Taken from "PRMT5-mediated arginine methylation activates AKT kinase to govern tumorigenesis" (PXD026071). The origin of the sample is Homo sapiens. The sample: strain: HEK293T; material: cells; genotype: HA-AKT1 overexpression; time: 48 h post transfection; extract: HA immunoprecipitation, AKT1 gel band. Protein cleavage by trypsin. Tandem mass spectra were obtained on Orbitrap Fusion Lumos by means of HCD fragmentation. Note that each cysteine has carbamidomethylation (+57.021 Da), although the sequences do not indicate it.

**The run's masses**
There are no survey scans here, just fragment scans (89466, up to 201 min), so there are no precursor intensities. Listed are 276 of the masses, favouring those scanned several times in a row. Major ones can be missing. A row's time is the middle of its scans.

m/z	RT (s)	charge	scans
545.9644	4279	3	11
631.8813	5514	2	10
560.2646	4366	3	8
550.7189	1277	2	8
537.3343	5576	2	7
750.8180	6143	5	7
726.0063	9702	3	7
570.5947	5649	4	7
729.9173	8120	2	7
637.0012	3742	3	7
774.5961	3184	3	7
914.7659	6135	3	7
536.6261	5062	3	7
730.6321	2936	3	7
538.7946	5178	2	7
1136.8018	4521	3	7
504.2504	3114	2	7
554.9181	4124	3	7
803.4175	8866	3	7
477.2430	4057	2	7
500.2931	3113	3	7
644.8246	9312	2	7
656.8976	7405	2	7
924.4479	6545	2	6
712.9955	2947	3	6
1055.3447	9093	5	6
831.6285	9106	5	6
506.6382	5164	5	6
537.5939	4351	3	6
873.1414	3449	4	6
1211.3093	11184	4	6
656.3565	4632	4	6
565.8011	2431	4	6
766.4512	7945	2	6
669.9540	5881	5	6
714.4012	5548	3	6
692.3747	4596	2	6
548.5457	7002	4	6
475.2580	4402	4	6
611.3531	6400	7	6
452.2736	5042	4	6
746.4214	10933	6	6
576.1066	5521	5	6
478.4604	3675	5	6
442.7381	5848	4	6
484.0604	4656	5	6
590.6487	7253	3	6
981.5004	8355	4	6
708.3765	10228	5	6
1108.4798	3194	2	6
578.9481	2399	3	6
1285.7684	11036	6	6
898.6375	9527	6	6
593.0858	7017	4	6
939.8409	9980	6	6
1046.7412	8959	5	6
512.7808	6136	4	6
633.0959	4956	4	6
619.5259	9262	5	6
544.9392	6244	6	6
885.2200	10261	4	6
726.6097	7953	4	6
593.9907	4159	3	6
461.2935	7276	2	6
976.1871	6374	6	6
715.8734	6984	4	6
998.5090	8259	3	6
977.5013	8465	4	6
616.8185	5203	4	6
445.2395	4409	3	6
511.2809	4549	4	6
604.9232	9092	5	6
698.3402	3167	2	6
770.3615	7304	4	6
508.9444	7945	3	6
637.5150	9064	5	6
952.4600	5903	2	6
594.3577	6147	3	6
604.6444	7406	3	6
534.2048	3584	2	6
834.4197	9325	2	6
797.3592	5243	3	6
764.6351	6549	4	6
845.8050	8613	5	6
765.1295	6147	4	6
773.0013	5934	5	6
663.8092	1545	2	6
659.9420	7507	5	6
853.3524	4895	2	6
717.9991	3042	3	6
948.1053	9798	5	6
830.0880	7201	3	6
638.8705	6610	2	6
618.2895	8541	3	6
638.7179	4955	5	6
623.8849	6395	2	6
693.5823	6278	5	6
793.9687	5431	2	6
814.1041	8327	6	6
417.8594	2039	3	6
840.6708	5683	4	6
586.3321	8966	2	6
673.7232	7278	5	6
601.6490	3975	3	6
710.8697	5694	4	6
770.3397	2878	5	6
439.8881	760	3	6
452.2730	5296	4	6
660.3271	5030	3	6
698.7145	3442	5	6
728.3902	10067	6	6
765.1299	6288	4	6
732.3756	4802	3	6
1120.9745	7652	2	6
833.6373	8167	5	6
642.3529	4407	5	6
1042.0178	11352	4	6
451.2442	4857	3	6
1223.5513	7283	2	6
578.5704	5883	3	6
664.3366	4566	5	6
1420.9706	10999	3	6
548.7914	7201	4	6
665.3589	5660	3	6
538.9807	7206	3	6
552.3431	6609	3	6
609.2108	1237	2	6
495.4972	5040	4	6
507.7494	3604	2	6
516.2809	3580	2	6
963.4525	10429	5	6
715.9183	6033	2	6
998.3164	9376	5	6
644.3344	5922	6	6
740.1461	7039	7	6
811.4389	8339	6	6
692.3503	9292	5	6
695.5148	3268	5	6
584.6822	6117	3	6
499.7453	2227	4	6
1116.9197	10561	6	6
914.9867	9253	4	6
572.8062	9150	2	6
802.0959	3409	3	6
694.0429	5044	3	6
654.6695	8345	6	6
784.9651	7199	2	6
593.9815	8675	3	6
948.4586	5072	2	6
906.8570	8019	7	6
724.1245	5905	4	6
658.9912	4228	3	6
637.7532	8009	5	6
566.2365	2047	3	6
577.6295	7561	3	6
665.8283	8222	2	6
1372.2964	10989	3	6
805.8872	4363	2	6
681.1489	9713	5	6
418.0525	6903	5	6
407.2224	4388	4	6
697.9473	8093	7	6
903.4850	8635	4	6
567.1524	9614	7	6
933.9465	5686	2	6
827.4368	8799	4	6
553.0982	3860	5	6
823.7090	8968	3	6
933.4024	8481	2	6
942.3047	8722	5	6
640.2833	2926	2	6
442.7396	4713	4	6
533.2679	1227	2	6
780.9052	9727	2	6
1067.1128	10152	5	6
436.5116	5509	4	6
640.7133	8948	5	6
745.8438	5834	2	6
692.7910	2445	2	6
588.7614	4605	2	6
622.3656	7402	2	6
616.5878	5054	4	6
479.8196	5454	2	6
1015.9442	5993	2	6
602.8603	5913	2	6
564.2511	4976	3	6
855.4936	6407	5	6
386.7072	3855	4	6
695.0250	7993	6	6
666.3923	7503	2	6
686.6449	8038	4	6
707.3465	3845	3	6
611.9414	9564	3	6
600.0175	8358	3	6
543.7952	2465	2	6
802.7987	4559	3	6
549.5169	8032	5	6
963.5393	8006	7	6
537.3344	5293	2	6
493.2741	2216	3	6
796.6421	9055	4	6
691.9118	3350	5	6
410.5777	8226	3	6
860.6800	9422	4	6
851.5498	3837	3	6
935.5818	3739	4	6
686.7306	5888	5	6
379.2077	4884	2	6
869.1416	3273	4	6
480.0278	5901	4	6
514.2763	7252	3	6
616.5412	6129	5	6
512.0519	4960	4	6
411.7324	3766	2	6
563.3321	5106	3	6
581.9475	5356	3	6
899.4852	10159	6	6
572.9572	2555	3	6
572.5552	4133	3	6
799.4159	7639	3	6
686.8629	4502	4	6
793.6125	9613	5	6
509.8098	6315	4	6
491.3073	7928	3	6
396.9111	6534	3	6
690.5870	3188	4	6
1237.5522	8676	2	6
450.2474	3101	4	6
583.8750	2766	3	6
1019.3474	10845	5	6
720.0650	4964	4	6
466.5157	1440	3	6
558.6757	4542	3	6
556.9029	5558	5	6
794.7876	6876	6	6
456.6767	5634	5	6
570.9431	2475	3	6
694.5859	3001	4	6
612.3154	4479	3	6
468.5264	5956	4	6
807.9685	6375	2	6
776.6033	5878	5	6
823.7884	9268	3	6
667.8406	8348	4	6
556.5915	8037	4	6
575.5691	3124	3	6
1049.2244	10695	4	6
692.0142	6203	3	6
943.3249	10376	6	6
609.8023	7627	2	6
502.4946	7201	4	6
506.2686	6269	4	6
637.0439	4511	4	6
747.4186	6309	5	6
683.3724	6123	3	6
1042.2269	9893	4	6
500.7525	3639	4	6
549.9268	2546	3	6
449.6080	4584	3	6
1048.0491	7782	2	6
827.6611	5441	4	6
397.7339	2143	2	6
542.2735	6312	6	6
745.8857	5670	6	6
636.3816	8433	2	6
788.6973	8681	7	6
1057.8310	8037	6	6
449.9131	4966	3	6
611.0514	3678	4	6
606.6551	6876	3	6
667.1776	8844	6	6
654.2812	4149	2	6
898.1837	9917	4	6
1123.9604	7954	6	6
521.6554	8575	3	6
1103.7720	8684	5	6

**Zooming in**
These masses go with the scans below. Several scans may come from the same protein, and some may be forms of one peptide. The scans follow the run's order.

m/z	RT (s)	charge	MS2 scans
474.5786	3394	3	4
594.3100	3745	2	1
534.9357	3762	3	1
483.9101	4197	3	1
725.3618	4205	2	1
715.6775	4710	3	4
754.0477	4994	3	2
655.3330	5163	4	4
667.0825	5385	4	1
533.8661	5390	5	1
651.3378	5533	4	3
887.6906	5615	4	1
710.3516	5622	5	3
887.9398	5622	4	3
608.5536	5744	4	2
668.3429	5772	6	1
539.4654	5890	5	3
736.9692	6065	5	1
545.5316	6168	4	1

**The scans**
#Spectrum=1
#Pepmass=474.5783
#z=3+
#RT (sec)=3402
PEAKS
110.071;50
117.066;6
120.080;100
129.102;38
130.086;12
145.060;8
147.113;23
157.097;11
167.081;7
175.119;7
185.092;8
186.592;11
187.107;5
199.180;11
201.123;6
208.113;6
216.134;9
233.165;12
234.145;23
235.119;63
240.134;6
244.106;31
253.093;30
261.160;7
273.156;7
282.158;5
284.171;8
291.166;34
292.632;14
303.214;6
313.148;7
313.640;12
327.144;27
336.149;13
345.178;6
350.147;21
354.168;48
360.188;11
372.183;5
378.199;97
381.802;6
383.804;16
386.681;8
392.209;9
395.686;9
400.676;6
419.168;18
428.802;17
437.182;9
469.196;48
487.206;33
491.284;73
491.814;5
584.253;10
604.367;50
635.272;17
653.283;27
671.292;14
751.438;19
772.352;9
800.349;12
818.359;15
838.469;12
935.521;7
Identified fragments: 147.113: y(1) +K; 234.145: y(2) +S; 291.166: y(3) +G; 378.199: y(4) +S; 491.284: y(5) +L; 604.367: y(6) +L; 751.438: y(7) +F; 838.469: y(8) +S; 935.521: y(9) +P; 235.119: b(2) +HP; 186.592: b(3)^2+ +H; 487.206: b(4) +D; 244.106: b(4)^2+; 584.253: b(5) +P; 292.632: b(5)^2+; 671.292: b(6) +S; 336.149: b(6)^2+; 818.359: b(7) +F; 129.102: y(1)-H2O; 130.086: y(1)-NH3; 216.134: y(2)-H2O; 273.156: y(3)-H2O; 360.188: y(4)-H2O; 354.168: b(3)-H2O; 469.196: b(4)-H2O; 653.283: b(6)-H2O; 327.144: b(6)-H2O^2+; 800.349: b(7)-H2O; 400.676: b(7)-H2O^2+; 117.066: internal SG-CO; 145.060: internal SG; 157.097: internal PS-CO; 167.081: internal PS-H2O; 185.092: internal PS; 201.123: internal LS; 233.165: internal FL-CO; 253.093: internal HD; 261.160: internal FL; 345.178: internal LSGS; 350.147: internal PHD; 437.182: internal HDPS; 110.071: imm H; 120.080: imm F
Interpretation: HPHDPSFLLSGSK - 99%

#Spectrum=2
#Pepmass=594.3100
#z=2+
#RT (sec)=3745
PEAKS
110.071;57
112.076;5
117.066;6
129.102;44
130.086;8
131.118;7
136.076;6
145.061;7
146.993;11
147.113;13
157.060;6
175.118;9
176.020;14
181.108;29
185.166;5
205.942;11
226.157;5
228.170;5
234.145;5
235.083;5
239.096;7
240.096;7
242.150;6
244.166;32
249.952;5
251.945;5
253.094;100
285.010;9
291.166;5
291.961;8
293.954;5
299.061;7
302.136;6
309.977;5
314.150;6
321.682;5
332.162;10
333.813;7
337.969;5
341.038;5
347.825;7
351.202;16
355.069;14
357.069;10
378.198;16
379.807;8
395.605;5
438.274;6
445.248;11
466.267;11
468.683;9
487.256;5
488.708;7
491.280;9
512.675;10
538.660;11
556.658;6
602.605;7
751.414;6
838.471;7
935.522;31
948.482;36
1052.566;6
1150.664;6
Against scan 1, this peptide measures about 234.11 Da lighter. The peaks in common include scan 1's y(1), y(2), y(3), y(4), y(5), y(8) and y(9). Shifted by that mass: scan 1's b(4) to 253.094 (b(2) here).
Identified fragments: 147.113: y(1) +K; 234.145: y(2) +S; 291.166: y(3) +G; 378.198: y(4) +S; 491.280: y(5) +L; 838.471: y(8) +SFL; 935.522: y(9) +P; 253.094: b(2) +HD; 129.102: y(1)-H2O; 130.086: y(1)-NH3; 235.083: b(2)-H2O; 314.150: internal PSF-H2O; 332.162: internal PSF; 445.248: internal PSFL; 110.071: imm H
Interpretation: HDPSFLLSGSK - 99%

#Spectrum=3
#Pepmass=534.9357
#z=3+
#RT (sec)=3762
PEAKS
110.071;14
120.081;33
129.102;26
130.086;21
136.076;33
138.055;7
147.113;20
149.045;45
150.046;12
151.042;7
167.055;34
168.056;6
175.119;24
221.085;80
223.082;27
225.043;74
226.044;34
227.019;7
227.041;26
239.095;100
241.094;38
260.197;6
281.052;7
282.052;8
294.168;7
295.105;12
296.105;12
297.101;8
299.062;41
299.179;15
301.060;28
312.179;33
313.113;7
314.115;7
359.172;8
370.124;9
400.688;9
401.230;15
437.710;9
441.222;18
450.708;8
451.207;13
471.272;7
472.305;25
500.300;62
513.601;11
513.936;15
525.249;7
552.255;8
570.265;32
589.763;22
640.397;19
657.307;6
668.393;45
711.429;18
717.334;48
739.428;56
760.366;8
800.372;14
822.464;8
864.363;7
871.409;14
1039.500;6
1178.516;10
Identified fragments: 175.119: y(1) +R; 312.179: y(2) +H; 441.222: y(3) +E; 570.265: y(4) +E; 717.334: y(5) +F; 359.172: y(5)^2+; 864.363: y(6) +M(+15.99); 552.255: y(9)^2+ +PAA; 401.230: b(3) +RPF; 500.300: b(4) +V; 299.179: b(5)^2+ +P; 668.393: b(6) +A; 739.428: b(7) +A; 294.168: y(2)-H2O; 800.372: y(6)-CH4SO; 871.409: y(7)-CH4SO; 1039.500: y(9)-CH4SO; 822.464: b(8)-CH4SO; 472.305: a(4); 640.397: a(6); 711.429: a(7); 513.601: precursor-CH4SO^3+; 110.071: imm H; 120.081: imm F; 513.936: precursor-CH4SO^3+ M+1
Interpretation: RPFVPAAM(+15.99)FEEHR - 99%

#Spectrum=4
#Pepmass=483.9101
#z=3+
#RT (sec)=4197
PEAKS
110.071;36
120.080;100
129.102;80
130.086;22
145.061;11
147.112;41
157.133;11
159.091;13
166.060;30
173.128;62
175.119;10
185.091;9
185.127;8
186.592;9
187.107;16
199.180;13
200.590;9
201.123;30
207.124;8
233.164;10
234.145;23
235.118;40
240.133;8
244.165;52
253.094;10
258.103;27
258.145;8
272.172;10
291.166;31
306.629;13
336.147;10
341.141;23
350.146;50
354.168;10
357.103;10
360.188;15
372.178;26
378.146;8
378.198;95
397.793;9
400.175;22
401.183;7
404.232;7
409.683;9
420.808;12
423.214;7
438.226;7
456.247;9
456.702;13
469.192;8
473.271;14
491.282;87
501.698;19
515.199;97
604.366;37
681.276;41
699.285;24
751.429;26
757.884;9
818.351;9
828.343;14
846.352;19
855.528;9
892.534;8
Against scan 1, the neutral mass is about 28.00 Da heavier. Shared peaks include scan 1's y(1), y(2), y(3), y(4), y(5), y(6) and y(7). Shifted by that mass, divided by the ion's charge: scan 1's b(3)^2+ to 200.590, b(4) to 515.199, b(4)^2+ to 258.103, b(5)^2+ to 306.629, b(6) to 699.285.
Identified fragments: 147.112: y(1) +K; 234.145: y(2) +S; 291.166: y(3) +G; 378.198: y(4) +S; 491.282: y(5) +L; 604.366: y(6) +L; 751.429: y(7) +F; 166.060: b(1) +(+27.99)-H; 400.175: b(3) +PH; 200.590: b(3)^2+; 515.199: b(4) +D; 258.103: b(4)^2+; 306.629: b(5)^2+ +P; 699.285: b(6) +S; 350.146: b(6)^2+; 846.352: b(7) +F; 129.102: y(1)-H2O; 130.086: y(1)-NH3; 360.188: y(4)-H2O; 473.271: y(5)-H2O; 681.276: b(6)-H2O; 341.141: b(6)-H2O^2+; 828.343: b(7)-H2O; 235.118: a(2); 372.178: a(3); 145.061: internal SG; 173.128: internal LS-CO; 185.091: internal PS; 201.123: internal LS; 240.133: internal LSG-H2O; 253.094: internal HD; 258.145: internal LSG; 110.071: imm H; 120.080: imm F
Interpretation: (+27.99)-HPHDPSFLLSGSK - 80%

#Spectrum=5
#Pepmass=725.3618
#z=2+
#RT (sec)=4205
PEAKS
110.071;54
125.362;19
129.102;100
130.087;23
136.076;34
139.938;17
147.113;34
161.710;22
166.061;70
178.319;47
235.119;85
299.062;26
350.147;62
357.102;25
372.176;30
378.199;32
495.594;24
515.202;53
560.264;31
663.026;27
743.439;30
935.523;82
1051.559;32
Identified fragments: 147.113: y(1) +K; 378.199: y(4) +SGS; 935.523: y(9); 166.061: b(1) +(+27.99)-H; 515.202: b(4) +PHD; 350.147: b(6)^2+ +PS; 129.102: y(1)-H2O; 130.087: y(1)-NH3; 235.119: a(2); 372.176: a(3); 110.071: imm H
Interpretation: (+27.99)-HPHDPSFLLSGSK - 25%

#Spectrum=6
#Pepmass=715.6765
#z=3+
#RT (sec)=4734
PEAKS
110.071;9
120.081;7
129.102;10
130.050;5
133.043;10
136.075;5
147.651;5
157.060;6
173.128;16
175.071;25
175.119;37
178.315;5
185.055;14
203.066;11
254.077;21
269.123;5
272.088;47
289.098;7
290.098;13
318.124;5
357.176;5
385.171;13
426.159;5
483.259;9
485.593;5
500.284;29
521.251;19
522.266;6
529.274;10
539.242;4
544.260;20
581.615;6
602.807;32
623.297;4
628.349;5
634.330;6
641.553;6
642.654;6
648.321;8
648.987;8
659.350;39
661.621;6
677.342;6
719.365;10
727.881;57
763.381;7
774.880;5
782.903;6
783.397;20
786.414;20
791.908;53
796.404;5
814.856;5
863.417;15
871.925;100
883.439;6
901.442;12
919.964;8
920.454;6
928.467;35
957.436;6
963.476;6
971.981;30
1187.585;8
Identified fragments: 175.119: y(1) +R; 500.284: y(4) +PVE; 786.414: y(7) +ASQ; 901.442: y(8) +D; 529.274: y(9)^2+ +R; 602.807: y(10)^2+ +F; 659.350: y(11)^2+ +L; 727.881: y(12)^2+ +H; 791.908: y(13)^2+ +Q; 871.925: y(14)^2+ +C; 928.467: y(15)^2+ +L; 971.981: y(16)^2+ +S; 648.321: y(16)^3+; 203.066: b(2) +DS; 290.098: b(3) +S; 483.259: y(4)-NH3; 1187.585: y(10)-NH3; 719.365: y(12)-NH3^2+; 782.903: y(13)-H2O^2+; 783.397: y(13)-NH3^2+; 863.417: y(14)-NH3^2+; 963.476: y(16)-NH3^2+; 185.055: b(2)-H2O; 272.088: b(3)-H2O; 385.171: b(4)-H2O; 814.856: b(14)-NH3^2+; 175.071: a(2); 289.098: internal CQ; 426.159: internal CQH; 539.242: internal LCQH; 110.071: imm H; 120.081: imm F; 133.043: imm C(cam)
Interpretation: DSSLCQHLFRDASQPVER - 99%

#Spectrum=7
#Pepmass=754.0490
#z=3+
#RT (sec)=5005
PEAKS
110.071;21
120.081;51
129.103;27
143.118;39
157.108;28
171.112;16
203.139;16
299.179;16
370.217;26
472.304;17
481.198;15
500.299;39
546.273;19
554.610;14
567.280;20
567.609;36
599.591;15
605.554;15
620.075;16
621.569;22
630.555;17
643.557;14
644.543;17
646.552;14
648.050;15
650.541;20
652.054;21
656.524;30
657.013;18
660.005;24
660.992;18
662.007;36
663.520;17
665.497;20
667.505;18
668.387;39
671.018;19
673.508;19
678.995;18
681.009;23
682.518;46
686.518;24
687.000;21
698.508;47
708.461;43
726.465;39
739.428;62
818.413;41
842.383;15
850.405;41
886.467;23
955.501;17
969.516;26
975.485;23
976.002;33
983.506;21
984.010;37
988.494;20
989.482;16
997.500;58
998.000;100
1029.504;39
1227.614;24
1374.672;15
Against scan 3, this peptide measures about 657.34 Da heavier. Recurring here: that scan's b(4), b(5)^2+, b(6) and b(7). Shifted by that mass: that scan's y(2) to 969.516 (y(9) here), y(4) to 1227.614 (y(11) here), y(5) to 1374.672 (y(12) here).
Identified fragments: 203.139: y(2) +IA; 969.516: y(9); 1227.614: y(11) +EE; 1374.672: y(12) +F; 500.299: b(4); 299.179: b(5)^2+ +P; 668.387: b(6) +A; 739.428: b(7) +A; 370.217: b(7)^2+; 886.467: b(8) +M(+15.99); 850.405: b(14)^2+; 1029.504: b(18)^2+; 472.304: a(4); 110.071: imm H; 120.081: imm F
Interpretation: RPFVPAAM(+15.99)FEEHRDVTTGIA - 90%

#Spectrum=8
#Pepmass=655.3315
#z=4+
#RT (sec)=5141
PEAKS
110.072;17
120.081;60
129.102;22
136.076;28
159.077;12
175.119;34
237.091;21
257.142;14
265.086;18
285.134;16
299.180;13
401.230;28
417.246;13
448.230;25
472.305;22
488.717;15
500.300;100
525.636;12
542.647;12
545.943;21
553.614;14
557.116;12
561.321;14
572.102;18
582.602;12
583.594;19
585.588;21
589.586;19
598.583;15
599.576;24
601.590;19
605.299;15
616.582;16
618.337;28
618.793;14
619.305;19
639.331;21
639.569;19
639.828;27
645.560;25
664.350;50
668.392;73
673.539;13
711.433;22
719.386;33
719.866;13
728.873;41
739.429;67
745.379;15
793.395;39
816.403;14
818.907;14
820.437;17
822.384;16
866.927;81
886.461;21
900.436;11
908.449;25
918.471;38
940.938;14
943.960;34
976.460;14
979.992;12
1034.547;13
Against scan 7, the neutral mass is about 358.17 Da heavier. Shared peaks include scan 7's b(4), b(5)^2+, b(6), b(7) and b(8). Moved by the same mass: that scan's y(2) to 561.321 (y(4) here).
Identified fragments: 175.119: y(1) +R; 448.230: y(3) +AW(+15.99); 561.321: y(4) +I; 618.337: y(5) +G; 719.386: y(6) +T; 820.437: y(7) +T; 1034.547: y(9) +DV; 664.350: y(11)^2+ +HR; 728.873: y(12)^2+ +E; 793.395: y(13)^2+ +E; 866.927: y(14)^2+ +F; 401.230: b(3) +RPF; 500.300: b(4) +V; 299.180: b(5)^2+ +P; 668.392: b(6) +A; 739.429: b(7) +A; 886.461: b(8) +M(+15.99); 719.866: y(12)-H2O^2+; 472.305: a(4); 711.433: a(7); 639.331: precursor-CH4SO^4+; 159.077: internal TG; 110.072: imm H; 120.081: imm F
Interpretation: RPFVPAAM(+15.99)FEEHRDVTTGIAW(+15.99)R - 75%

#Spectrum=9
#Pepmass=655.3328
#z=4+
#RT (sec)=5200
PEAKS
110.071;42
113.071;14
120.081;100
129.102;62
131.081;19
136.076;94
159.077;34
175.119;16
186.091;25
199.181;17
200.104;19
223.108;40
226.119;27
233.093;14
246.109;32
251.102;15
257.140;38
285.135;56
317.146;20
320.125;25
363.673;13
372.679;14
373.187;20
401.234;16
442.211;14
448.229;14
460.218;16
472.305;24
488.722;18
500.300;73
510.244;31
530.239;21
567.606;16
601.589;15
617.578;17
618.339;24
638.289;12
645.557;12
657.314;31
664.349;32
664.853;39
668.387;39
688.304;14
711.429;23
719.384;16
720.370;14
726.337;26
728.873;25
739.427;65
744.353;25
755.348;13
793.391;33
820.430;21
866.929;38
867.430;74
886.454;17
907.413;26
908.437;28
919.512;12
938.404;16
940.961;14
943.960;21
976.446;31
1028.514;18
Against scan 7, this peptide measures about 358.18 Da heavier. Shared peaks include scan 7's b(4), b(6), b(7) and b(8).
Identified fragments: 175.119: y(1) +R; 448.229: y(3) +AW(+15.99); 618.339: y(5) +GI; 719.384: y(6) +T; 820.430: y(7) +T; 919.512: y(8) +V; 664.349: y(11)^2+ +HRD; 728.873: y(12)^2+ +E; 793.391: y(13)^2+ +E; 866.929: y(14)^2+ +F; 401.234: b(3) +RPF; 500.300: b(4) +V; 668.387: b(6) +PA; 739.427: b(7) +A; 886.454: b(8) +M(+15.99); 472.305: a(4); 711.429: a(7); 110.071: imm H; 120.081: imm F; 664.853: y(11)^2+ M+1; 867.430: y(14)^2+ M+1
Interpretation: RPFVPAAM(+15.99)FEEHRDVTTGIAW(+15.99)R - 70%

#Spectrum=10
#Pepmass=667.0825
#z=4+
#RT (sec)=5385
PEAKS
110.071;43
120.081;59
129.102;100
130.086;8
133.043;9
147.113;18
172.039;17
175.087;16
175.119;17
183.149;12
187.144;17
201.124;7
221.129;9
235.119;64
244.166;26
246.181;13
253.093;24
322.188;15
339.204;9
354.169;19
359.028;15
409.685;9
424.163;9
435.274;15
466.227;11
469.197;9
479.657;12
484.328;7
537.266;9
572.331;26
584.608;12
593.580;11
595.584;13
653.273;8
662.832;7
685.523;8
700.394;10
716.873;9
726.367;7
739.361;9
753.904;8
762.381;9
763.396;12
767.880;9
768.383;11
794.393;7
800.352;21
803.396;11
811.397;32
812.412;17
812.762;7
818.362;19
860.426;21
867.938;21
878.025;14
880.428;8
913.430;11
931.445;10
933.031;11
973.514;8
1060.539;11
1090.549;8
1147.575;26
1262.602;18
Identified fragments: 175.119: y(1) +R; 322.188: y(2) +F; 435.274: y(3) +L; 572.331: y(4) +H; 700.394: y(5) +Q; 860.426: y(6) +C; 973.514: y(7) +L; 1060.539: y(8) +S; 1147.575: y(9) +S; 1262.602: y(10) +D; 739.361: y(12)^2+ +SK; 767.880: y(13)^2+ +G; 811.397: y(14)^2+ +S; 867.938: y(15)^2+ +L; 235.119: b(2) +HP; 818.362: b(7); 409.685: b(7)^2+; 931.445: b(8) +L; 466.227: b(8)^2+; 803.396: b(15)^2+; 354.169: b(3)-H2O; 469.197: b(4)-H2O; 800.352: b(7)-H2O; 913.430: b(8)-H2O; 794.393: b(15)-H2O^2+; 662.832: precursor-NH3^4+; 201.124: internal LS; 253.093: internal HD; 110.071: imm H; 120.081: imm F; 133.043: imm C(cam); 768.383: y(13)^2+ M+1
Interpretation: HPHDPSFLLSGSKDSSLCQHLFR - 99%

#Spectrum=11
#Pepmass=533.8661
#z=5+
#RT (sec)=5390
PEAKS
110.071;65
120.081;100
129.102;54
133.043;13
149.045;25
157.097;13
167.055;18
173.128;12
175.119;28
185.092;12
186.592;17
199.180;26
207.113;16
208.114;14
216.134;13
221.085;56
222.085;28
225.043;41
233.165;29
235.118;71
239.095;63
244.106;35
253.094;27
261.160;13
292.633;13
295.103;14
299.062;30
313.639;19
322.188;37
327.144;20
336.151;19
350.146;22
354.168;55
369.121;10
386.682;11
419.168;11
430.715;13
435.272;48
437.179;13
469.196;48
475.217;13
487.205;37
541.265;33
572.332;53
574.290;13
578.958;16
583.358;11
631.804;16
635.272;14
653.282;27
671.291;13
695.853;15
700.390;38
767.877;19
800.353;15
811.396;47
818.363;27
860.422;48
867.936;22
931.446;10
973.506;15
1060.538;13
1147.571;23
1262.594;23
The same neutral mass as scan 10, at another charge and at about the same time. The peaks in common include that scan's y(6), y(7), y(8), y(9), y(10), y(13)^2+, y(14)^2+ and y(15)^2+.
Identified fragments: 175.119: y(1) +R; 322.188: y(2) +F; 435.272: y(3) +L; 572.332: y(4) +H; 700.390: y(5) +Q; 860.422: y(6) +C; 430.715: y(6)^2+; 973.506: y(7) +L; 1060.538: y(8) +S; 1147.571: y(9) +S; 574.290: y(9)^2+; 1262.594: y(10) +D; 631.804: y(10)^2+; 695.853: y(11)^2+ +K; 767.877: y(13)^2+ +GS; 811.396: y(14)^2+ +S; 541.265: y(14)^3+; 867.936: y(15)^2+ +L; 578.958: y(15)^3+; 235.118: b(2) +HP; 186.592: b(3)^2+ +H; 487.205: b(4) +D; 244.106: b(4)^2+; 292.633: b(5)^2+ +P; 671.291: b(6) +S; 336.151: b(6)^2+; 818.363: b(7) +F; 931.446: b(8) +L; 354.168: b(3)-H2O; 469.196: b(4)-H2O; 653.282: b(6)-H2O; 327.144: b(6)-H2O^2+; 800.353: b(7)-H2O; 157.097: internal PS-CO; 185.092: internal PS; 216.134: internal SK; 233.165: internal FL-CO; 253.094: internal HD; 261.160: internal FL; 350.146: internal PHD; 437.179: internal HDPS; 110.071: imm H; 120.081: imm F; 133.043: imm C(cam)
Interpretation: HPHDPSFLLSGSKDSSLCQHLFR - 99%

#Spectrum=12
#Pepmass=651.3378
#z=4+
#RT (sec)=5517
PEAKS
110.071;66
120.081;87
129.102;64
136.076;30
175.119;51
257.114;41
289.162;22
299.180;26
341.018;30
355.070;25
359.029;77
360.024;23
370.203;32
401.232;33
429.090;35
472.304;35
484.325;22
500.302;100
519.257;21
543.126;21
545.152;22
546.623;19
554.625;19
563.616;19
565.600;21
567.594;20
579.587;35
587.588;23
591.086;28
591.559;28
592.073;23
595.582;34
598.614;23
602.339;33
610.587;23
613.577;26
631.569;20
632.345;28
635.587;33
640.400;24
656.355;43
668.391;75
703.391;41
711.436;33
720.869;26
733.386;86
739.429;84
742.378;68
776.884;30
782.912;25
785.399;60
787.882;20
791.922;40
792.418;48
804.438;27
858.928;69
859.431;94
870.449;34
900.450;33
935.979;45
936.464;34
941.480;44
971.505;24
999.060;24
Against scan 7, the neutral mass is about 342.20 Da heavier. Shared peaks include scan 7's b(4), b(5)^2+, b(6) and b(7).
Identified fragments: 175.119: y(1) +R; 602.339: y(5); 703.391: y(6) +T; 804.438: y(7) +T; 656.355: y(11)^2+; 720.869: y(12)^2+ +E; 785.399: y(13)^2+ +E; 858.928: y(14)^2+ +F; 401.232: b(3) +RPF; 500.302: b(4) +V; 299.180: b(5)^2+ +P; 668.391: b(6) +A; 739.429: b(7) +A; 776.884: y(13)-NH3^2+; 472.304: a(4); 640.400: a(6); 711.436: a(7); 110.071: imm H; 120.081: imm F; 859.431: y(14)^2+ M+1
Interpretation: RPFVPAAM(+15.99)FEEHRDVTTGIAWR - 90%

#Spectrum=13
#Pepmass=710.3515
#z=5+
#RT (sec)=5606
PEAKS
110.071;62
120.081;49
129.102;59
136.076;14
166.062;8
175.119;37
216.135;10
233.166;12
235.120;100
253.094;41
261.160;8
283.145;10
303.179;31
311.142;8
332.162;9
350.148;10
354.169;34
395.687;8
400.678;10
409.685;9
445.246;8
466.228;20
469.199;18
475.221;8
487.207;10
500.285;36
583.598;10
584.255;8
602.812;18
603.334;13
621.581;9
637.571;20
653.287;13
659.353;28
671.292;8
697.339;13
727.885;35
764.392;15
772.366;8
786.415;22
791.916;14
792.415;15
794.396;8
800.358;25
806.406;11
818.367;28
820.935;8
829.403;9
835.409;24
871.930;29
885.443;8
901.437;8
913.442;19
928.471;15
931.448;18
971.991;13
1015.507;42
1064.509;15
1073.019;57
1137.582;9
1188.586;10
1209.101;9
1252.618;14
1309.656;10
Compared with scan 10, this peptide measures about 882.42 Da heavier. The peaks in common include that scan's b(2), b(7), b(7)^2+, b(8), b(8)^2+ and y(1). Moved by the same mass, divided by the ion's charge: scan 10's y(13)^2+ to 1209.101 (y(21)^2+ here), y(14)^2+ to 1252.618 (y(22)^2+ here).
Identified fragments: 175.119: y(1) +R; 500.285: y(4) +PVE; 786.415: y(7) +ASQ; 901.437: y(8) +D; 602.812: y(10)^2+ +FR; 659.353: y(11)^2+ +L; 727.885: y(12)^2+ +H; 791.916: y(13)^2+ +Q; 871.930: y(14)^2+ +C; 928.471: y(15)^2+ +L; 971.991: y(16)^2+ +S; 1015.507: y(17)^2+ +S; 1073.019: y(18)^2+ +D; 1209.101: y(21)^2+ +GSK; 806.406: y(21)^3+; 1252.618: y(22)^2+ +S; 835.409: y(22)^3+; 235.120: b(2) +HP; 487.207: b(4) +HD; 584.255: b(5) +P; 671.292: b(6) +S; 818.367: b(7) +F; 409.685: b(7)^2+; 931.448: b(8) +L; 466.228: b(8)^2+; 1188.586: b(11) +LSG; 1064.509: y(18)-NH3^2+; 354.169: b(3)-H2O; 469.199: b(4)-H2O; 653.287: b(6)-H2O; 800.358: b(7)-H2O; 400.678: b(7)-H2O^2+; 913.442: b(8)-H2O; 794.396: b(15)-H2O^2+; 216.135: internal SK; 233.166: internal FL-CO; 253.094: internal HD; 261.160: internal FL; 332.162: internal PSF; 350.148: internal PHD; 445.246: internal PSFL; 110.071: imm H; 120.081: imm F; 792.415: y(13)^2+ M+1
Interpretation: HPHDPSFLLSGSKDSSLCQHLFRDASQPVER - 99%

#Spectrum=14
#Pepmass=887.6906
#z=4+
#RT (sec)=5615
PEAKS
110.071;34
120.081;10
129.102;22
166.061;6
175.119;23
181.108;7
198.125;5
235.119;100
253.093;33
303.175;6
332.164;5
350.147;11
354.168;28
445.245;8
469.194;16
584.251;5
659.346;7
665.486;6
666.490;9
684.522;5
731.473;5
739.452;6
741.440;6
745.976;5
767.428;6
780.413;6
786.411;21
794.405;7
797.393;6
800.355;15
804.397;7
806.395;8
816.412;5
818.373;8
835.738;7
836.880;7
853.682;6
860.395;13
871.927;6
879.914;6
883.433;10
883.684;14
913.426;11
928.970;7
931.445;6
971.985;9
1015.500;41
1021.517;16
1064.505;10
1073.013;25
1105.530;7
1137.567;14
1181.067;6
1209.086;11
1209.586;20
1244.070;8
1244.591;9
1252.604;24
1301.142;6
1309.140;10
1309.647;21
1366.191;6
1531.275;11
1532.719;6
The same neutral mass as scan 13, in a different charge state and at about the same time. The peaks in common include scan 13's y(11)^2+, y(14)^2+, y(16)^2+, y(17)^2+, y(18)^2+, y(21)^2+, y(21)^3+ and y(22)^2+.
Identified fragments: 175.119: y(1) +R; 786.411: y(7); 659.346: y(11)^2+; 871.927: y(14)^2+ +CQH; 971.985: y(16)^2+ +SL; 1015.500: y(17)^2+ +S; 1073.013: y(18)^2+ +D; 1209.086: y(21)^2+ +GSK; 806.395: y(21)^3+; 1252.604: y(22)^2+ +S; 1309.140: y(23)^2+ +L; 1531.275: y(27)^2+; 1137.567: y(30)^3+ +PHD; 235.119: b(2) +HP; 931.445: b(8); 1064.505: y(18)-NH3^2+; 354.168: b(3)-H2O; 469.194: b(4)-H2O; 800.355: b(7)-H2O; 913.426: b(8)-H2O; 883.433: precursor-NH3^4+; 253.093: internal HD; 332.164: internal PSF; 350.147: internal PHD; 445.245: internal PSFL; 110.071: imm H; 120.081: imm F; 883.684: precursor-NH3^4+ M+1; 1209.586: y(21)^2+ M+1; 1309.647: y(23)^2+ M+1
Interpretation: HPHDPSFLLSGSKDSSLCQHLFRDASQPVER - 99%

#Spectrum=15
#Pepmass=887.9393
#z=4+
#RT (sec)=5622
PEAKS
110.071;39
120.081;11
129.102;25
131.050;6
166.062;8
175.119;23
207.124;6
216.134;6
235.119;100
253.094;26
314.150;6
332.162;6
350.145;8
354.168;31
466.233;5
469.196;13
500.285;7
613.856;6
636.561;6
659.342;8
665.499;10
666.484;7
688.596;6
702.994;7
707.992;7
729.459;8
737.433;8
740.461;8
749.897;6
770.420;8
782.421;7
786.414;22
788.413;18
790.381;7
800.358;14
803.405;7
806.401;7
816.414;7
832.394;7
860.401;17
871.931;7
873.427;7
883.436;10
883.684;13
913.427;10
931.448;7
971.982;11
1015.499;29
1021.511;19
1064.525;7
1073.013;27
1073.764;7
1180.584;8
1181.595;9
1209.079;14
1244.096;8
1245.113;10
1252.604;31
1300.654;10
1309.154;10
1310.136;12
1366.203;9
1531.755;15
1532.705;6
Identified fragments: 175.119: y(1) +R; 500.285: y(4) +PVE; 786.414: y(7) +ASQ; 659.342: y(11)^2+; 871.931: y(14)^2+ +CQH; 971.982: y(16)^2+ +SL; 1015.499: y(17)^2+ +S; 1073.013: y(18)^2+ +D; 1180.584: y(20)^2+ +SK; 1209.079: y(21)^2+ +G; 806.401: y(21)^3+; 1252.604: y(22)^2+ +S; 1309.154: y(23)^2+ +L; 235.119: b(2) +HP; 931.448: b(8); 466.233: b(8)^2+; 1300.654: y(11)-NH3; 1244.096: y(22)-NH3^2+; 354.168: b(3)-H2O; 469.196: b(4)-H2O; 800.358: b(7)-H2O; 913.427: b(8)-H2O; 207.124: a(2); 883.436: precursor-NH3^4+; 216.134: internal SK; 253.094: internal HD; 314.150: internal PSF-H2O; 332.162: internal PSF; 350.145: internal PHD; 110.071: imm H; 120.081: imm F; 883.684: precursor-NH3^4+ M+1
Interpretation: HPHDPSFLLSGSKDSSLCQHLFRDASQPVER with an M+1 precursor - 90%

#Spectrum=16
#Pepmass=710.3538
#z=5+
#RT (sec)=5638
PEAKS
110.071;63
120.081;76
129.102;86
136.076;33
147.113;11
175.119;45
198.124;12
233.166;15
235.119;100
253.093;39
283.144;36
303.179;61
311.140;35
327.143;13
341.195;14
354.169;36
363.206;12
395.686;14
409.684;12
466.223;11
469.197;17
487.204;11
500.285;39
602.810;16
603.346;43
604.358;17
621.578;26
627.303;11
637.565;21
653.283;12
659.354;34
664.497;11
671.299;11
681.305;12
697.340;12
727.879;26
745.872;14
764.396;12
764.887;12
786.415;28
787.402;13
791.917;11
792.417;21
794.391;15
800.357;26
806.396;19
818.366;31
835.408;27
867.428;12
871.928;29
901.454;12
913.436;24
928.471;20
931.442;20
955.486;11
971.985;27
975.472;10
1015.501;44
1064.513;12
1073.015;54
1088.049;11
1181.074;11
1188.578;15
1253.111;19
Same neutral mass as scan 14, at another charge and at about the same time. Recurring here: scan 14's y(1), y(7), y(11)^2+, y(14)^2+, y(16)^2+, y(17)^2+, y(18)^2+ and y(21)^3+.
Identified fragments: 175.119: y(1) +R; 500.285: y(4) +PVE; 786.415: y(7) +ASQ; 901.454: y(8) +D; 602.810: y(10)^2+ +FR; 659.354: y(11)^2+ +L; 727.879: y(12)^2+ +H; 791.917: y(13)^2+ +Q; 871.928: y(14)^2+ +C; 928.471: y(15)^2+ +L; 971.985: y(16)^2+ +S; 1015.501: y(17)^2+ +S; 1073.015: y(18)^2+ +D; 806.396: y(21)^3+ +GSK; 835.408: y(22)^3+ +S; 235.119: b(2) +HP; 487.204: b(4) +HD; 671.299: b(6) +PS; 818.366: b(7) +F; 409.684: b(7)^2+; 931.442: b(8) +L; 466.223: b(8)^2+; 1188.578: b(11) +LSG; 1064.513: y(18)-NH3^2+; 354.169: b(3)-H2O; 469.197: b(4)-H2O; 653.283: b(6)-H2O; 327.143: b(6)-H2O^2+; 800.357: b(7)-H2O; 913.436: b(8)-H2O; 794.391: b(15)-H2O^2+; 253.093: internal HD; 681.305: internal PHDPSF; 110.071: imm H; 120.081: imm F
Interpretation: HPHDPSFLLSGSKDSSLCQHLFRDASQPVER - 99%

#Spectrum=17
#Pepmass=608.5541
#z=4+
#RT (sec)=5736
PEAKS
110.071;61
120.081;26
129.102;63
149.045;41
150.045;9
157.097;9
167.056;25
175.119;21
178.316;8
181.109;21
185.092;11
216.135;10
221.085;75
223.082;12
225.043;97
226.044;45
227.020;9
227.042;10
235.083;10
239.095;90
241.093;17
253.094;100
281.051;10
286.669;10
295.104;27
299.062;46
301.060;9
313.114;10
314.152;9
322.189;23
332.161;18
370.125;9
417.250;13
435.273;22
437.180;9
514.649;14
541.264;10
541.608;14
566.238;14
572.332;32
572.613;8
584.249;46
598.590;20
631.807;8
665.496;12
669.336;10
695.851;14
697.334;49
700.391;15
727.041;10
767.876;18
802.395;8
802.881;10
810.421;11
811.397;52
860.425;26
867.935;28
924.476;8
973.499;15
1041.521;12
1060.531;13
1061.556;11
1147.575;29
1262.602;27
Relative to scan 11, the neutral mass is about 234.11 Da lighter. The peaks in common include scan 11's y(9), y(10), y(10)^2+, y(11)^2+, y(13)^2+, y(14)^2+, y(14)^3+ and y(15)^2+. Shifted by that mass: scan 11's b(4) to 253.094 (b(2) here), b(6) to 437.180 (b(4) here), b(7) to 584.249 (b(5) here), b(8) to 697.334 (b(6) here).
Identified fragments: 175.119: y(1) +R; 322.189: y(2) +F; 435.273: y(3) +L; 572.332: y(4) +H; 286.669: y(4)^2+; 700.391: y(5) +Q; 860.425: y(6) +C; 973.499: y(7) +L; 1060.531: y(8) +S; 1147.575: y(9) +S; 1262.602: y(10) +D; 631.807: y(10)^2+; 695.851: y(11)^2+ +K; 767.876: y(13)^2+ +GS; 811.397: y(14)^2+ +S; 541.264: y(14)^3+; 867.935: y(15)^2+ +L; 924.476: y(16)^2+ +L; 727.041: y(19)^3+ +PSF; 253.094: b(2) +HD; 437.180: b(4) +PS; 584.249: b(5) +F; 697.334: b(6) +L; 810.421: b(7) +L; 1041.521: b(10) +SGS; 802.395: y(14)-H2O^2+; 802.881: y(14)-NH3^2+; 235.083: b(2)-H2O; 566.238: b(5)-H2O; 669.336: a(6); 157.097: internal PS-CO; 185.092: internal PS; 216.135: internal SK; 314.152: internal PSF-H2O; 332.161: internal PSF; 110.071: imm H; 120.081: imm F
Interpretation: HDPSFLLSGSKDSSLCQHLFR - 99%

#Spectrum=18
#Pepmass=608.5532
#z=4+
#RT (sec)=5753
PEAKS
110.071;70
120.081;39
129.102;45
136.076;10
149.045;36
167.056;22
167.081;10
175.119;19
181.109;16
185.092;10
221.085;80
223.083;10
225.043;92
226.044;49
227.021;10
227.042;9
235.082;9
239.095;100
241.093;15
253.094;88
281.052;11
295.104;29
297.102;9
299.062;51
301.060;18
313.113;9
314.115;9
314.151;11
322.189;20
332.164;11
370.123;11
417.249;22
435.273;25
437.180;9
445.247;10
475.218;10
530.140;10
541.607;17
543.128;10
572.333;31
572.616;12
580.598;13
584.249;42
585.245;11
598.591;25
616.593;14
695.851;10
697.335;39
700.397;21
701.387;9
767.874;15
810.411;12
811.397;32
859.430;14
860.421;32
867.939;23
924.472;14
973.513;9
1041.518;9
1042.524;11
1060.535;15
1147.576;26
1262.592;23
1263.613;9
Same precursor as scan 17 and at about the same time. The peaks in common include that scan's y(8), y(9), y(10), y(11)^2+, y(13)^2+, y(14)^2+, y(15)^2+ and y(16)^2+.
Identified fragments: 175.119: y(1) +R; 322.189: y(2) +F; 435.273: y(3) +L; 572.333: y(4) +H; 700.397: y(5) +Q; 860.421: y(6) +C; 973.513: y(7) +L; 1060.535: y(8) +S; 1147.576: y(9) +S; 1262.592: y(10) +D; 695.851: y(11)^2+ +K; 767.874: y(13)^2+ +GS; 811.397: y(14)^2+ +S; 867.939: y(15)^2+ +L; 924.472: y(16)^2+ +L; 253.094: b(2) +HD; 437.180: b(4) +PS; 584.249: b(5) +F; 697.335: b(6) +L; 810.411: b(7) +L; 1041.518: b(10) +SGS; 1042.524: y(8)-H2O; 859.430: y(15)-NH3^2+; 235.082: b(2)-H2O; 167.081: internal PS-H2O; 185.092: internal PS; 314.151: internal PSF-H2O; 332.164: internal PSF; 445.247: internal PSFL; 110.071: imm H; 120.081: imm F
Interpretation: HDPSFLLSGSKDSSLCQHLFR - 99%

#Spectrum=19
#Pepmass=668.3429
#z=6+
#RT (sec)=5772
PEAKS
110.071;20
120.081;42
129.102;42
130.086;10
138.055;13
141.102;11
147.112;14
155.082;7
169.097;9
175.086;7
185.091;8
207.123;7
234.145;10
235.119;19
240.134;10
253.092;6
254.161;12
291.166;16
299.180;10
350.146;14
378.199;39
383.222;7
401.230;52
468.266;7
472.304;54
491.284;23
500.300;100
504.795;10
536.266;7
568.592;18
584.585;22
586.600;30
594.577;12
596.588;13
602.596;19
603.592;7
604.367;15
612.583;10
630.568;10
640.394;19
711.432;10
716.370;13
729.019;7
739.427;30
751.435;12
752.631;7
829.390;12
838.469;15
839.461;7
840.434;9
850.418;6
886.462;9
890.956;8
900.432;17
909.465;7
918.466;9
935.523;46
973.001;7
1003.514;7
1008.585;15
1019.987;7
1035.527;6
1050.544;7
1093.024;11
Compared with scan 12, this peptide measures about 1402.69 Da heavier. The peaks in common include that scan's b(3), b(4), b(5)^2+ and b(7).
Identified fragments: 147.112: y(1) +K; 234.145: y(2) +S; 291.166: y(3) +G; 378.199: y(4) +S; 491.284: y(5) +L; 604.367: y(6) +L; 751.435: y(7) +F; 838.469: y(8) +S; 935.523: y(9) +P; 468.266: y(9)^2+; 1050.544: y(10) +D; 254.161: b(2) +RP; 401.230: b(3) +F; 500.300: b(4) +V; 299.180: b(5)^2+ +P; 739.427: b(7) +AA; 886.462: b(8) +M(+15.99); 129.102: y(1)-H2O; 130.086: y(1)-NH3; 909.465: y(16)-NH3^2+; 383.222: b(3)-H2O; 472.304: a(4); 711.432: a(7); 141.102: internal PA-CO; 169.097: internal PA; 185.091: internal PS; 207.123: internal HP-CO; 235.119: internal HP; 240.134: internal PAA; 253.092: internal HD; 350.146: internal PHD; 110.071: imm H; 120.081: imm F
Interpretation: RPFVPAAM(+15.99)FEEHRDVTTGIAWRHPHDPSFLLSGSK - 99%

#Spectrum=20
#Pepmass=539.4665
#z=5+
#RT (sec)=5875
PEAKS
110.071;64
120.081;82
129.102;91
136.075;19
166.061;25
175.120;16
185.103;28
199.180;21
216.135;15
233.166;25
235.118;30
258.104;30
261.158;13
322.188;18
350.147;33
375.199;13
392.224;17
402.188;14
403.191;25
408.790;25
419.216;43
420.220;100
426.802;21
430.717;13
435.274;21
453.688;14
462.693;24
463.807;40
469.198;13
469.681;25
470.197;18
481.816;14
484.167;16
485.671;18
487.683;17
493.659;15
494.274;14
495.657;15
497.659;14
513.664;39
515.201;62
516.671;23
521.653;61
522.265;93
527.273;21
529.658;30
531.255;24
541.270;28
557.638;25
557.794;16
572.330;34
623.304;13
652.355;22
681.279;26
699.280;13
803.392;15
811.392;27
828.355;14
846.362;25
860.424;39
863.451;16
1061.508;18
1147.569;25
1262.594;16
Relative to scan 10, this peptide measures about 28.00 Da heavier. Shared peaks include that scan's y(1), y(2), y(3), y(4), y(6), y(9), y(10) and y(14)^2+. Moved by the same mass: that scan's b(7) to 846.362.
Identified fragments: 175.120: y(1) +R; 322.188: y(2) +F; 435.274: y(3) +L; 572.330: y(4) +H; 860.424: y(6) +CQ; 430.717: y(6)^2+; 1147.569: y(9) +SSL; 1262.594: y(10) +D; 811.392: y(14)^2+; 541.270: y(14)^3+; 166.061: b(1) +(+27.99)-H; 515.201: b(4) +PHD; 258.104: b(4)^2+; 699.280: b(6) +PS; 350.147: b(6)^2+; 846.362: b(7) +F; 1061.508: b(19)^2+; 522.265: y(8)-NH3^2+; 681.279: b(6)-H2O; 828.355: b(7)-H2O; 235.118: a(2); 216.135: internal SK; 233.166: internal FL-CO; 261.158: internal FL; 110.071: imm H; 120.081: imm F
Interpretation: (+27.99)-HPHDPSFLLSGSKDSSLCQHLFR - 85%

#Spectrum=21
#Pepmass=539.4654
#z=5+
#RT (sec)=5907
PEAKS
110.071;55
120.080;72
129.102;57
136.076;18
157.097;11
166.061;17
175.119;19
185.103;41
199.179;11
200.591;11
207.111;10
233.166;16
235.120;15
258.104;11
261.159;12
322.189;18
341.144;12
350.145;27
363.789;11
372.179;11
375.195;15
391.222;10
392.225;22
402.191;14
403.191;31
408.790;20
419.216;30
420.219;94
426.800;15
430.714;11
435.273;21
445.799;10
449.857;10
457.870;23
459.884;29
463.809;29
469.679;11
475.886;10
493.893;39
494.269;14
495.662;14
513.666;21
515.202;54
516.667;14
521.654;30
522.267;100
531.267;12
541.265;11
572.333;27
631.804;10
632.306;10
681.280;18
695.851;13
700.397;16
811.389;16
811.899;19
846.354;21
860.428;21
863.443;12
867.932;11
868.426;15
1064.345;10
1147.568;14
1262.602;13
The same precursor as scan 20. Shared peaks include that scan's y(3), y(4), y(6), y(6)^2+, y(9), y(10), y(14)^2+ and y(14)^3+.
Identified fragments: 175.119: y(1) +R; 322.189: y(2) +F; 435.273: y(3) +L; 572.333: y(4) +H; 700.397: y(5) +Q; 860.428: y(6) +C; 430.714: y(6)^2+; 1147.568: y(9) +SSL; 1262.602: y(10) +D; 631.804: y(10)^2+; 695.851: y(11)^2+ +K; 811.389: y(14)^2+ +SGS; 541.265: y(14)^3+; 867.932: y(15)^2+ +L; 166.061: b(1) +(+27.99)-H; 200.591: b(3)^2+ +PH; 515.202: b(4) +D; 258.104: b(4)^2+; 350.145: b(6)^2+ +PS; 846.354: b(7) +F; 522.267: y(8)-NH3^2+; 681.280: b(6)-H2O; 341.144: b(6)-H2O^2+; 235.120: a(2); 372.179: a(3); 233.166: internal FL-CO; 261.159: internal FL; 110.071: imm H; 120.080: imm F; 632.306: y(10)^2+ M+1; 868.426: y(15)^2+ M+1
Interpretation: (+27.99)-HPHDPSFLLSGSKDSSLCQHLFR - 75%

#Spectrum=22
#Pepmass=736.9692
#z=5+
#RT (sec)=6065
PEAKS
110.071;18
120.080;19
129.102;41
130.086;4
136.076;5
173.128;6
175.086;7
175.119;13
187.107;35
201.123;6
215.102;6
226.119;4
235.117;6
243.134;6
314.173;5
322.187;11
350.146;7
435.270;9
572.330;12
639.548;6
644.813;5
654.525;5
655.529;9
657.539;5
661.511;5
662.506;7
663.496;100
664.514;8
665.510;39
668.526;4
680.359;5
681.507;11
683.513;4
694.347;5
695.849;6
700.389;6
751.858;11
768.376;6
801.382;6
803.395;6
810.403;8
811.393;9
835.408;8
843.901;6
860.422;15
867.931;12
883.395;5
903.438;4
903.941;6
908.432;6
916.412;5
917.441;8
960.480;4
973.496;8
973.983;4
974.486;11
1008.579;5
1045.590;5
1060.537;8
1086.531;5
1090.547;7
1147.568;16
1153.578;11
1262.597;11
Compared with scan 10, the neutral mass is about 1015.51 Da heavier. Shared peaks include scan 10's y(4), y(5), y(7), y(8), y(9), y(10), y(14)^2+ and y(15)^2+. Shifted by that mass, divided by the ion's charge: that scan's b(7)^2+ to 917.441 (b(16)^2+ here), b(8)^2+ to 973.983 (b(17)^2+ here).
Identified fragments: 175.119: y(1) +R; 322.187: y(2) +F; 435.270: y(3) +L; 572.330: y(4) +H; 700.389: y(5) +Q; 973.496: y(7) +LC; 1060.537: y(8) +S; 1147.568: y(9) +S; 1262.597: y(10) +D; 695.849: y(11)^2+ +K; 811.393: y(14)^2+ +SGS; 867.931: y(15)^2+ +L; 215.102: b(2) +DV; 860.422: b(8); 1153.578: b(10) +RH; 694.347: b(12)^2+ +PH; 751.858: b(13)^2+ +D; 843.901: b(15)^2+ +PS; 917.441: b(16)^2+ +F; 973.983: b(17)^2+ +L; 903.438: b(25)^3+; 908.432: b(16)-H2O^2+; 187.107: a(2); 173.128: internal VT-CO; 201.123: internal VT; 235.117: internal HP; 350.146: internal PHD; 110.071: imm H; 120.080: imm F
Interpretation: DVTTGIAW(+15.99)RHPHDPSFLLSGSKDSSLCQHLFR - 60%

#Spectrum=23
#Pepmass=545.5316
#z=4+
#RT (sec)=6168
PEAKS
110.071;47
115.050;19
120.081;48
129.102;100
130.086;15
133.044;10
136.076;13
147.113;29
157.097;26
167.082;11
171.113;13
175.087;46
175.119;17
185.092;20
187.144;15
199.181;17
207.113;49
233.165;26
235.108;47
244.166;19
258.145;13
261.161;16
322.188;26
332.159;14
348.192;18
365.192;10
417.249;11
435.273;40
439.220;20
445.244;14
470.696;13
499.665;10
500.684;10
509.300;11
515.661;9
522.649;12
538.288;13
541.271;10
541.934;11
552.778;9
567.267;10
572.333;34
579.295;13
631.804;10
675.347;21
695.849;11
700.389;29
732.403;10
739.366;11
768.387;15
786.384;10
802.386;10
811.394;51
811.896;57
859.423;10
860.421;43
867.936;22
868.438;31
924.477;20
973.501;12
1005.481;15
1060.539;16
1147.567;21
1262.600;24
Against scan 18, the neutral mass is about 252.09 Da lighter. Shared peaks include scan 18's y(7), y(8), y(9), y(10), y(11)^2+, y(14)^2+, y(15)^2+ and y(16)^2+. Moved by the same mass: that scan's b(4) to 185.092 (b(2) here), b(5) to 332.159 (b(3) here), b(6) to 445.244 (b(4) here).
Identified fragments: 175.119: y(1) +R; 322.188: y(2) +F; 435.273: y(3) +L; 572.333: y(4) +H; 700.389: y(5) +Q; 860.421: y(6) +C; 973.501: y(7) +L; 1060.539: y(8) +S; 1147.567: y(9) +S; 1262.600: y(10) +D; 631.804: y(10)^2+; 695.849: y(11)^2+ +K; 739.366: y(12)^2+ +S; 811.394: y(14)^2+ +SG; 541.271: y(14)^3+; 867.936: y(15)^2+ +L; 924.477: y(16)^2+ +L; 185.092: b(2) +PS; 332.159: b(3) +F; 445.244: b(4) +L; 802.386: y(14)-H2O^2+; 859.423: y(15)-NH3^2+; 167.082: b(2)-H2O; 157.097: a(2); 417.249: a(4); 207.113: internal SF-CO; 233.165: internal FL-CO; 235.108: internal SF; 258.145: internal LSG; 261.161: internal FL; 348.192: internal SFL; 110.071: imm H; 120.081: imm F; 133.044: imm C(cam); 811.896: y(14)^2+ M+1; 868.438: y(15)^2+ M+1
Interpretation: PSFLLSGSKDSSLCQHLFR - 99%

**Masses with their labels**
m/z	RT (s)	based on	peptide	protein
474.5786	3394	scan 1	HPHDPSFLLSGSK	WDR24
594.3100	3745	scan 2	HDPSFLLSGSK	WDR24
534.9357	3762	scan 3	RPFVPAAM(+15.99)FEEHR	WDR24
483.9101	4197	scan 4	(+27.99)-HPHDPSFLLSGSK (uncertain)	WDR24, if the peptide is right
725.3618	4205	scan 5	(+27.99)-HPHDPSFLLSGSK (only a guess)	WDR24, if the peptide is right
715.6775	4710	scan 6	DSSLCQHLFRDASQPVER	WDR24
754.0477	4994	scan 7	RPFVPAAM(+15.99)FEEHRDVTTGIA	WDR24
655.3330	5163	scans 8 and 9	RPFVPAAM(+15.99)FEEHRDVTTGIAW(+15.99)R (uncertain)	WDR24, if the peptide is right
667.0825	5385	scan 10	HPHDPSFLLSGSKDSSLCQHLFR	WDR24
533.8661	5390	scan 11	HPHDPSFLLSGSKDSSLCQHLFR	WDR24
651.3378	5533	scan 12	RPFVPAAM(+15.99)FEEHRDVTTGIAWR	WDR24
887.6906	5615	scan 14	HPHDPSFLLSGSKDSSLCQHLFRDASQPVER	WDR24
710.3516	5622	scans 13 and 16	HPHDPSFLLSGSKDSSLCQHLFRDASQPVER	WDR24
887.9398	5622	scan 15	HPHDPSFLLSGSKDSSLCQHLFRDASQPVER with an M+1 precursor	WDR24
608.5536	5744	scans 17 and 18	HDPSFLLSGSKDSSLCQHLFR	WDR24
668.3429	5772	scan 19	RPFVPAAM(+15.99)FEEHRDVTTGIAWRHPHDPSFLLSGSK	WDR24
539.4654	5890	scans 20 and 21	(+27.99)-HPHDPSFLLSGSKDSSLCQHLFR	WDR24
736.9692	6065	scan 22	DVTTGIAW(+15.99)RHPHDPSFLLSGSKDSSLCQHLFR (uncertain)	WDR24, if the peptide is right
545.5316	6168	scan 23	PSFLLSGSKDSSLCQHLFR	WDR24

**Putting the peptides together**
- Scans 1, 2, 3, 6, 7, 10, 11, 12, 13, 14, 15, 16, 17, 18, 19, 20 and 23: 11 peptides of GATOR2 complex protein WDR24 (WDR24, Q96S15). These scans cover residues 285-337 of its 790 residues. Scans 4, 5, 8, 9, 21 and 22 may belong here too.